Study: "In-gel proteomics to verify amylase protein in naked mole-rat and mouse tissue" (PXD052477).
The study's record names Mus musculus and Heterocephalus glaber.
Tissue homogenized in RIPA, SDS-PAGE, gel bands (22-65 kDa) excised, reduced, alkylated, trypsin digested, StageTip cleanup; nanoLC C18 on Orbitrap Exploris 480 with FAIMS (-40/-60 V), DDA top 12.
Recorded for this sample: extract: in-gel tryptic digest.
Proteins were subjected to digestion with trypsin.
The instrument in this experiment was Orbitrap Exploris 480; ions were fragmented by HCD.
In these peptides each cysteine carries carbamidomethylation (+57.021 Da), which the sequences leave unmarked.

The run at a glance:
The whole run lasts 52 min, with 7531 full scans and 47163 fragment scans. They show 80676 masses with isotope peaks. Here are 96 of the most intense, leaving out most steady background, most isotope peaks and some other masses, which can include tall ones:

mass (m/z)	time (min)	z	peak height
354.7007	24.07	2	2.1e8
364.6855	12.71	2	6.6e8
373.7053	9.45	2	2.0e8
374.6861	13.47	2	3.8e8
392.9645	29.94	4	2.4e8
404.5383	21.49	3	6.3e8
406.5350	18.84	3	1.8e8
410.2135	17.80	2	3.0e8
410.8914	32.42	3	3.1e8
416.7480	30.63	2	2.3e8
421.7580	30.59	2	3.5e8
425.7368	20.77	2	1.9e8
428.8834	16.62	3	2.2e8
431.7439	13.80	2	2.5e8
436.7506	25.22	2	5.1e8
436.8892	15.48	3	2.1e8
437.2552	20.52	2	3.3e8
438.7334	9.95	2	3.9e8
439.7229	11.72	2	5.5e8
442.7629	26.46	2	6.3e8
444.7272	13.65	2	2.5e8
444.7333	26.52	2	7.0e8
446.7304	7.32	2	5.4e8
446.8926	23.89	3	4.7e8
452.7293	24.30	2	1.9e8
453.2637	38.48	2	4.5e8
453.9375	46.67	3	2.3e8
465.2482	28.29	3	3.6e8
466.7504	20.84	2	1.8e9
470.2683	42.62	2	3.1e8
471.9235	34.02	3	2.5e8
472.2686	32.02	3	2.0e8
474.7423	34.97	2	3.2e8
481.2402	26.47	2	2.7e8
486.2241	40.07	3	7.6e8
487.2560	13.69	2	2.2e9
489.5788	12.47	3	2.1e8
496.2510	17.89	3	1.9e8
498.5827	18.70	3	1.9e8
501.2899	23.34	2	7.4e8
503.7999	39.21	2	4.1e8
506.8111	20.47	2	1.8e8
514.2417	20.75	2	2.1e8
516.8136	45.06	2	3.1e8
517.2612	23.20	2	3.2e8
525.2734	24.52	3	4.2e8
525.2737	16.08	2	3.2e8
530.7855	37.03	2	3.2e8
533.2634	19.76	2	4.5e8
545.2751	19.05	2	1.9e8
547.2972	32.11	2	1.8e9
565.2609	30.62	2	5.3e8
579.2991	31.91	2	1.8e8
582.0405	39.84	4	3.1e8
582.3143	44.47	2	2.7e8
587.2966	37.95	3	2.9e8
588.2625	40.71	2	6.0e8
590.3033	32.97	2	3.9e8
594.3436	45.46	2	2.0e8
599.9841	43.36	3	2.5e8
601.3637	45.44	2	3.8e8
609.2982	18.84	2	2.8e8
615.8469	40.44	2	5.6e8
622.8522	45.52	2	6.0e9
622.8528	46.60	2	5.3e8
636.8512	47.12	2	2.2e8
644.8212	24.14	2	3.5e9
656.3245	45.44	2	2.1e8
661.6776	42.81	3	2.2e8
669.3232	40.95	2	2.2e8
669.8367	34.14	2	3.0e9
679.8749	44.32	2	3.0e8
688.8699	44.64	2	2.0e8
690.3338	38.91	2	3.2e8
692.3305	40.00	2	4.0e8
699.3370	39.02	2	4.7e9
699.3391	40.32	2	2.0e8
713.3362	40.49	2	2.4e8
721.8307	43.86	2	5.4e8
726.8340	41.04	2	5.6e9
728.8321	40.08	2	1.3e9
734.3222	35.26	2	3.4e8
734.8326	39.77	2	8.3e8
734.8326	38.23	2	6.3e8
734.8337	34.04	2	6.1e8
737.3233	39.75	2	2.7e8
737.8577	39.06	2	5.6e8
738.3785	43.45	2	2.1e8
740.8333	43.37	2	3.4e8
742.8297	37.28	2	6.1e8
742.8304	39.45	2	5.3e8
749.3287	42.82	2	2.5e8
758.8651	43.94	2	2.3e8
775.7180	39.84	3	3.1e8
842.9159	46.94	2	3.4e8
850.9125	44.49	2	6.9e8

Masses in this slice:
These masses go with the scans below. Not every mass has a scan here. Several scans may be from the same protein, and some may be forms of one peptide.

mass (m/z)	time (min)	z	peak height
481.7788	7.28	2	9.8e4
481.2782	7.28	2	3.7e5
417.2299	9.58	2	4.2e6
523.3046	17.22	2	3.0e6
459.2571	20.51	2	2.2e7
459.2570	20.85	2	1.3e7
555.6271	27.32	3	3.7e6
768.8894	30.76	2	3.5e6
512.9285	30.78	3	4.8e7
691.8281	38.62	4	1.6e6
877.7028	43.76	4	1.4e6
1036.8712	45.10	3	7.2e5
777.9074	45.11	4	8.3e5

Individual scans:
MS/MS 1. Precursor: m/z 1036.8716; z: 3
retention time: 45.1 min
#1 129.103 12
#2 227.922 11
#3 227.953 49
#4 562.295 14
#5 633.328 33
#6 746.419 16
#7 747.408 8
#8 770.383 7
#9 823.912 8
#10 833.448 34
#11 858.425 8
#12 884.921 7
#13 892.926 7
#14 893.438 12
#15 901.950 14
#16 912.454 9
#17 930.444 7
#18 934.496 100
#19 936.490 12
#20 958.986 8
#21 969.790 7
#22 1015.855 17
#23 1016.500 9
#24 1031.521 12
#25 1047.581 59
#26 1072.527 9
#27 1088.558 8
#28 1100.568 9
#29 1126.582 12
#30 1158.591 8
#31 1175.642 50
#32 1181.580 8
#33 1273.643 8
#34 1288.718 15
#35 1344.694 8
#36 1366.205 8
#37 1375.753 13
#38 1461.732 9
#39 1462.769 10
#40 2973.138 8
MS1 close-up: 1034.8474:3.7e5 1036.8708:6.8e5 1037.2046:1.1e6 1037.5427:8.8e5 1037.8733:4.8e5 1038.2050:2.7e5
Ions assigned:
562.30: y5
633.33: y6
746.42: y7
823.91: b15^2
833.45: y8
858.43: b16-H2O^2
901.95: b17-H2O^2
912.45: b8
934.50: y9
958.99: b18-NH3^2
1031.52: b19^2
1047.58: y10
1126.58: b10
1175.64: y11
1273.64: b11
1288.72: y12
1344.69: b12
1375.75: y13
1462.77: y14
Matches: {"LDKFAAEHTIFASNTSSLQITSIANATTR": 0.99}

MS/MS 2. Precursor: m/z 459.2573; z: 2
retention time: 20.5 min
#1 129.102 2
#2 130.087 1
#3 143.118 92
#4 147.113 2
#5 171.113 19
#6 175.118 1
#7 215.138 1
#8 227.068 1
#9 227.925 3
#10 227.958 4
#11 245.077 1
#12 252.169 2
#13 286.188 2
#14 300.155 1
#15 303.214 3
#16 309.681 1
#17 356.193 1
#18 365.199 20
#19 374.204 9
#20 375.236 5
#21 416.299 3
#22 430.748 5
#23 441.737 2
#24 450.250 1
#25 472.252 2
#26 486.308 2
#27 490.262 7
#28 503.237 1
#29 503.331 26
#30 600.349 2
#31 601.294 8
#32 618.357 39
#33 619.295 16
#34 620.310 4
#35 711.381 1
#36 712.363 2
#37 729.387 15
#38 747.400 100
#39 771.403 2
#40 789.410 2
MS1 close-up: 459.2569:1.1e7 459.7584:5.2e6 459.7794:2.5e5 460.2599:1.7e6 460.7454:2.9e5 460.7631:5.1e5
Ions assigned:
129.10: y1-H2O
130.09: y1-NH3
143.12: a2
147.11: y1
171.11: b2
227.07: internal ED-H2O
245.08: internal ED
252.17: y4^2
286.19: y2-NH3
300.16: b3
303.21: y2
309.68: y5^2
365.20: y6-H2O^2
374.20: y6^2
416.30: y3
430.75: y7^2
450.25: parent-H2O^2
472.25: internal DSLR
486.31: y4-NH3
503.33: y4
600.35: y5-H2O
618.36: y5
729.39: y6-H2O
747.40: y6
771.40: b7
Matches: {"GIEDSLRK": 0.99}

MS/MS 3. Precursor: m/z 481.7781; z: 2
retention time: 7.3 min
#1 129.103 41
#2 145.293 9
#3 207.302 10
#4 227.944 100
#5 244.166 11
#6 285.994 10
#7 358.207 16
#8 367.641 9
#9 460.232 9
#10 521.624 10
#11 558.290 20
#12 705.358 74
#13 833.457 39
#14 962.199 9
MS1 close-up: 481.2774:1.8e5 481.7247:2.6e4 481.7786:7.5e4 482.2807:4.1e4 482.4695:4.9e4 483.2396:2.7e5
Ions assigned:
129.10: y1-H2O
244.17: y2
358.21: y3
558.29: y5
705.36: y6
833.46: y7
Matches: {"KKFAENPK with an M+1 precursor": 0.99}

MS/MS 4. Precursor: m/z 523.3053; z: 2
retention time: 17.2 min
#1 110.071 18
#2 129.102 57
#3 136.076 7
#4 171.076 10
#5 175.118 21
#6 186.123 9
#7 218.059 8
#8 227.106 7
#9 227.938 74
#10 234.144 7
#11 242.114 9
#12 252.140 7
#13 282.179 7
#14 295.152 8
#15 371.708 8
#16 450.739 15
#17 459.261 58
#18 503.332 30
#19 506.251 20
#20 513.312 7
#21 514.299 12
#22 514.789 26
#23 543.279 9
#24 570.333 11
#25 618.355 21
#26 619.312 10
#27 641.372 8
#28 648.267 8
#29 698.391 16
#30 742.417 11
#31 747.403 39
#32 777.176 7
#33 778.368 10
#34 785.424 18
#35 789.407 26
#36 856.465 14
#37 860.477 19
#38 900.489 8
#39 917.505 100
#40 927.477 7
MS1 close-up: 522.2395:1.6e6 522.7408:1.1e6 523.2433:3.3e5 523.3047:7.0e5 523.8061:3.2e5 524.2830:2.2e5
Relative to scan 2, this peptide measures about 128.10 Da heavier. Recurring here: that scan's y4, y5 and y6.
Ions assigned:
129.10: y1-H2O
186.12: b2
282.18: b3-NH3
450.74: y8-NH3^2
459.26: y8^2
503.33: y4
514.30: parent-H2O^2
514.79: parent-NH3^2
543.28: b5
618.36: y5
747.40: y6
860.48: y7
900.49: y8-NH3
917.51: y8
Matches: {"KGIEDSLRK": 0.99}

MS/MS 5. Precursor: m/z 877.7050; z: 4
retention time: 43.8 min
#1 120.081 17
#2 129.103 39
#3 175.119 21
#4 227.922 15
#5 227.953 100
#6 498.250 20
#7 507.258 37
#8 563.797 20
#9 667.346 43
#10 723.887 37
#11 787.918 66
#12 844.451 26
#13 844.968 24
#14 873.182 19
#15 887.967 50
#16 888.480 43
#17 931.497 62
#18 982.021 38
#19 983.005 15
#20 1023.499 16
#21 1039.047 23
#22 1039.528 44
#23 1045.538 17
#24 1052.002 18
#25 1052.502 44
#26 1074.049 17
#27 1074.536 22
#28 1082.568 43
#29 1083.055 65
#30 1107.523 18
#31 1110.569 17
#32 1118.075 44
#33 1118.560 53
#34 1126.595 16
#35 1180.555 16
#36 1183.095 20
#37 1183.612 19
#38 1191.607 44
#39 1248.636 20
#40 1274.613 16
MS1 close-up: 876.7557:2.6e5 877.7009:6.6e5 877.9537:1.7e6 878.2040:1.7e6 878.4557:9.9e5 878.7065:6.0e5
Ions assigned:
120.08: imm F
175.12: y1
498.25: b9-H2O^2
507.26: b9^2
563.80: b10^2
667.35: y12^2
723.89: y13^2
787.92: y14^2
844.45: y15^2
887.97: y16^2
931.50: y17^2
982.02: y18^2
1039.05: y19^2
1074.05: y20-NH3^2
1082.57: y20^2
1118.08: y21^2
1126.60: b10
1183.10: y22-NH3^2
1191.61: y22^2
Matches: {"LDKFAAEHTIFASNTSSLQITSIANATTRQDR": 0.90}

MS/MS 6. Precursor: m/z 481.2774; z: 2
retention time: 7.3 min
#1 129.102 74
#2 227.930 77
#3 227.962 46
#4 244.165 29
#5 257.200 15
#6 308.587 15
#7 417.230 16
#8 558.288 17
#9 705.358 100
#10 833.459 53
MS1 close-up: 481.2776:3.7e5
Ions assigned:
129.10: y1-H2O
244.17: y2
257.20: b2
417.23: y7^2
558.29: y5
705.36: y6
833.46: y7
Matches: {"KKFAENPK": 0.99}

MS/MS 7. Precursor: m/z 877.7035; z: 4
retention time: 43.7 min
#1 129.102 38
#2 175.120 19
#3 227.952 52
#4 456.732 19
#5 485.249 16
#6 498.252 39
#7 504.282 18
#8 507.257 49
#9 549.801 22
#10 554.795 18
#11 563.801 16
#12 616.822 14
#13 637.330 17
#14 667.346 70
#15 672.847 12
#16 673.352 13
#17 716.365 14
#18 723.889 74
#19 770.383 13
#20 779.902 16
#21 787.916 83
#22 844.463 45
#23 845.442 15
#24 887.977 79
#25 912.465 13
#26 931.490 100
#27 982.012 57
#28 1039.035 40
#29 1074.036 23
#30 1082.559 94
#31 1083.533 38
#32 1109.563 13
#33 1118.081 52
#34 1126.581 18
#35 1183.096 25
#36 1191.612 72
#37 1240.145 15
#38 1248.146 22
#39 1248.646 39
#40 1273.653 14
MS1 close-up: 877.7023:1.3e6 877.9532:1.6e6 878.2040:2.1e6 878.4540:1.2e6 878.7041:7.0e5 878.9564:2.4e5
Same precursor as scan 5 and at about the same time. The peaks in common include that scan's y15^2, y16^2, y17^2, y18^2, y19^2, y20^2, y21^2 and y22^2.
Ions assigned:
175.12: y1
456.73: b8^2
498.25: b9-H2O^2
504.28: b4
507.26: b9^2
554.80: b10-H2O^2
563.80: b10^2
616.82: y11^2
637.33: b11^2
667.35: y12^2
672.85: b12^2
673.35: b12^2 isotope
716.37: b13^2
723.89: y13^2
787.92: y14^2
844.46: y15^2
887.98: y16^2
912.47: b8
931.49: y17^2
982.01: y18^2
1039.04: y19^2
1074.04: y20-NH3^2
1082.56: y20^2
1109.56: b10-NH3
1118.08: y21^2
1126.58: b10
1183.10: y22-NH3^2
1191.61: y22^2
1248.15: y23^2
1248.65: y23^2 isotope
1273.65: b11
Matches: {"LDKFAAEHTIFASNTSSLQITSIANATTRQDR": 0.99}

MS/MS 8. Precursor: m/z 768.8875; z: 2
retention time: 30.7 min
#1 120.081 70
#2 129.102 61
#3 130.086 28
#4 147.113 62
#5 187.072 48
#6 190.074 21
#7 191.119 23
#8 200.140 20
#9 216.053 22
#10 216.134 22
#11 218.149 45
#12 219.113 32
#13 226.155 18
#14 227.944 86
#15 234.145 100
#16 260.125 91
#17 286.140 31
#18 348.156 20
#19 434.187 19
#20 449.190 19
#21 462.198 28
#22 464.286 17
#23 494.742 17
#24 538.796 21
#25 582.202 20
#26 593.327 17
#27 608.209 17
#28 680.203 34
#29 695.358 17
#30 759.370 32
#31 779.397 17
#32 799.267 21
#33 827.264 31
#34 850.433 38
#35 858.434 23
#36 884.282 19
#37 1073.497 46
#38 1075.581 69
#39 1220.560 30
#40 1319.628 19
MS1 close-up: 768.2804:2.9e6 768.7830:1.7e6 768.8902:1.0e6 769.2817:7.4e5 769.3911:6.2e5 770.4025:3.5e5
Ions assigned:
120.08: imm F
129.10: y1-H2O
130.09: y1-NH3
147.11: y1
187.07: internal AD
191.12: a2
200.14: y2-H2O
218.15: y2
219.11: b2
226.16: internal PK
348.16: b3
462.20: b4
464.29: y4
593.33: y5
695.36: y13^2
779.40: y7
850.43: y8
1073.50: b10
1075.58: y10
1220.56: b11
1319.63: b12
Matches: {"FAENPKAADEFVAK": 0.99}

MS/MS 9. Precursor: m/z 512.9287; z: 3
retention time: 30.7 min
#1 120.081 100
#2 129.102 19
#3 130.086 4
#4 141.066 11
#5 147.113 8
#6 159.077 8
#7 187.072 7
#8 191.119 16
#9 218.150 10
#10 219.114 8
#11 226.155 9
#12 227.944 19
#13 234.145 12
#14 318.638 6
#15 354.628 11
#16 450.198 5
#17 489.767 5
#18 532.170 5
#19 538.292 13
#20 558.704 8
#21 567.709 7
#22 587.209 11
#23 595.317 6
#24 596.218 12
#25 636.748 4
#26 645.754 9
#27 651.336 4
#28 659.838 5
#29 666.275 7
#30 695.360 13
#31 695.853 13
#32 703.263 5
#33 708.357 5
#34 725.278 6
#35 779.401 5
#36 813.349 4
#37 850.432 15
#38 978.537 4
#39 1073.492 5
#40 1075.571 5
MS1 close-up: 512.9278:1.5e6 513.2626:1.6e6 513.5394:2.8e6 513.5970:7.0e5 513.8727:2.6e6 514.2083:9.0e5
The same neutral mass as scan 8, in a different charge state and at about the same time. Shared peaks include scan 8's b2, b10, y1, y2, y7, y8, y10 and y13^2.
Ions assigned:
120.08: imm F
129.10: y1-H2O
130.09: y1-NH3
147.11: y1
159.08: internal AD-CO
187.07: internal AD
191.12: a2
218.15: y2
219.11: b2
226.16: internal PK
489.77: y9^2
538.29: y10^2
595.32: y11^2
659.84: y12^2
695.36: y13^2
708.36: y6
779.40: y7
850.43: y8
978.54: y9
1073.49: b10
1075.57: y10
Matches: {"FAENPKAADEFVAK": 0.99}

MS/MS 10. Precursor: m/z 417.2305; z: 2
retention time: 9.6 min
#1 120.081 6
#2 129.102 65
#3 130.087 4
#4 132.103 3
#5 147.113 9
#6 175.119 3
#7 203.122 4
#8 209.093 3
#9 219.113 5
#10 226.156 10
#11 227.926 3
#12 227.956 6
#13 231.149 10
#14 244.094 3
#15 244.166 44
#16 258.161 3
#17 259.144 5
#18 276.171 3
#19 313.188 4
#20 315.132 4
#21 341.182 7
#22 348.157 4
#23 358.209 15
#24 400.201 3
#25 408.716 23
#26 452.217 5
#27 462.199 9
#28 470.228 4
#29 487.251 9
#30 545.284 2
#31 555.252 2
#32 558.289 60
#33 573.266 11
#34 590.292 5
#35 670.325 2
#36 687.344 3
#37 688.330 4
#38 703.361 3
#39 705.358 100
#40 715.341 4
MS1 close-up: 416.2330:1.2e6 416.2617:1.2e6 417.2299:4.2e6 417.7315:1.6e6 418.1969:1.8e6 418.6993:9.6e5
Relative to scan 6, the neutral mass is about 128.09 Da lighter. Shared peaks include scan 6's y2, y5 and y6.
Ions assigned:
120.08: imm F
129.10: y1-H2O
130.09: y1-NH3
147.11: y1
219.11: internal FA
226.16: y2-H2O
244.09: internal EN
244.17: y2
258.16: b2-H2O
259.14: b2-NH3
276.17: b2
315.13: internal AEN
341.18: y3-NH3
348.16: internal FAE
358.21: y3
408.72: parent-NH3^2
462.20: internal FAEN
470.23: y4-NH3
487.25: y4
558.29: y5
573.27: b5-NH3
590.29: b5
670.33: b6-NH3
687.34: b6
688.33: y6-NH3
705.36: y6
Matches: {"KFAENPK": 0.99}

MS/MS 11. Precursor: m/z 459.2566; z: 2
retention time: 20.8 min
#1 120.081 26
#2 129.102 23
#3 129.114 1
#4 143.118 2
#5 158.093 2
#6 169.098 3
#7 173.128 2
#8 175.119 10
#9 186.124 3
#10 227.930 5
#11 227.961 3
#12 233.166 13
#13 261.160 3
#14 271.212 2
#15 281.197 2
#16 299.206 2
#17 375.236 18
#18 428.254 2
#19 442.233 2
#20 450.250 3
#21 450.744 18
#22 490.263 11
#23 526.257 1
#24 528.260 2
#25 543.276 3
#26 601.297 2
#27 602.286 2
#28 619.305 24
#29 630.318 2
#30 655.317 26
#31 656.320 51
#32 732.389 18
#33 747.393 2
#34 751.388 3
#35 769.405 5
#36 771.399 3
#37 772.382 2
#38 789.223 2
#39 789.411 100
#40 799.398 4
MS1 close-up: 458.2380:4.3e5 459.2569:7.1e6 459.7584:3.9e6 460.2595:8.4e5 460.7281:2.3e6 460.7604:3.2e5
Against scan 4, this peptide measures about 128.10 Da lighter. Shared peaks include that scan's b2 and b5. Shifted by that mass: that scan's y4 to 375.24 (y3 here), y5 to 490.26 (y4 here), y6 to 619.31 (y5 here), y7 to 732.39 (y6 here), y8 to 789.41 (y7 here).
Ions assigned:
129.11: imm R
158.09: y1-NH3
169.10: b2-NH3
175.12: y1
186.12: b2
271.21: a3
281.20: b3-H2O
299.21: b3
375.24: y3
428.25: b4
450.25: parent-H2O^2
450.74: parent-NH3^2
490.26: y4
543.28: b5
601.30: y5-H2O
619.31: y5
732.39: y6
771.40: y7-H2O
772.38: y7-NH3
789.41: y7
Matches: {"KGIEDSLR": 0.99}

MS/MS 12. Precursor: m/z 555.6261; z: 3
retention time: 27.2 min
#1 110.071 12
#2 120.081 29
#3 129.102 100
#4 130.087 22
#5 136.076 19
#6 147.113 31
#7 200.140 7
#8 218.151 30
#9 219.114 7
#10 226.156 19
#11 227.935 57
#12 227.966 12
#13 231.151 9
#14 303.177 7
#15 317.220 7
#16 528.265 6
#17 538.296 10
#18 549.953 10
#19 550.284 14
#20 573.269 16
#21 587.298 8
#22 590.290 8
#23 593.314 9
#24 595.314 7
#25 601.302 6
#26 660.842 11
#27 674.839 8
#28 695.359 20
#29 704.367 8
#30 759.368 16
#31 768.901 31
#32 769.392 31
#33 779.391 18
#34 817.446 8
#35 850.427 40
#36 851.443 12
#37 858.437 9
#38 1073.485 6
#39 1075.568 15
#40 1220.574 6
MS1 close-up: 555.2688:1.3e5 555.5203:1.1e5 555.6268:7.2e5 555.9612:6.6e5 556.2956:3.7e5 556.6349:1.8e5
Compared with scan 9, the neutral mass is about 128.09 Da heavier. Shared peaks include that scan's y1, y2, y7, y8, y10, y10^2, y11^2 and y13^2.
Ions assigned:
120.08: imm F
129.10: y1-H2O
130.09: y1-NH3
147.11: y1
200.14: y2-H2O
218.15: y2
219.11: internal FA
226.16: internal PK
317.22: y3
528.27: b10-NH3^2
538.30: y10^2
549.95: parent-NH3^3
550.28: parent-NH3^3 isotope
573.27: b5-NH3
590.29: b5
595.31: y11^2
601.30: b11^2
674.84: b12^2
695.36: y13^2
768.90: y14^2
779.39: y7
850.43: y8
1075.57: y10
Matches: {"KFAENPKAADEFVAK": 0.99}

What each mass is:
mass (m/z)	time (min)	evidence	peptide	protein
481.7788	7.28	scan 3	KKFAENPK with an M+1 precursor	HADH
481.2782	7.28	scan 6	KKFAENPK	HADH
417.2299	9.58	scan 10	KFAENPK	HADH
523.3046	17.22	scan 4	KGIEDSLRK	HADH
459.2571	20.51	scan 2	GIEDSLRK	HADH
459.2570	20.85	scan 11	KGIEDSLR	HADH
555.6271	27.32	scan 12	KFAENPKAADEFVAK	HADH
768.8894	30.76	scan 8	FAENPKAADEFVAK	HADH
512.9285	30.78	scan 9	FAENPKAADEFVAK	HADH
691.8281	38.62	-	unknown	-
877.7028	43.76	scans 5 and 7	LDKFAAEHTIFASNTSSLQITSIANATTRQDR	HADH
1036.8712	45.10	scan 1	LDKFAAEHTIFASNTSSLQITSIANATTR	HADH
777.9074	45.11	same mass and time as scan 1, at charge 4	LDKFAAEHTIFASNTSSLQITSIANATTR	HADH

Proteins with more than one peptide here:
- Scans 1, 2, 3, 4, 5, 6, 7, 8, 9, 10, 11 and 12: 9 peptides of Hydroxyacyl-coenzyme A dehydrogenase, mitochondrial (HADH, A0A0P6JGZ3, Heterocephalus glaber). These scans cover residues 68-76, 80-95 and 134-165 of its 314 residues.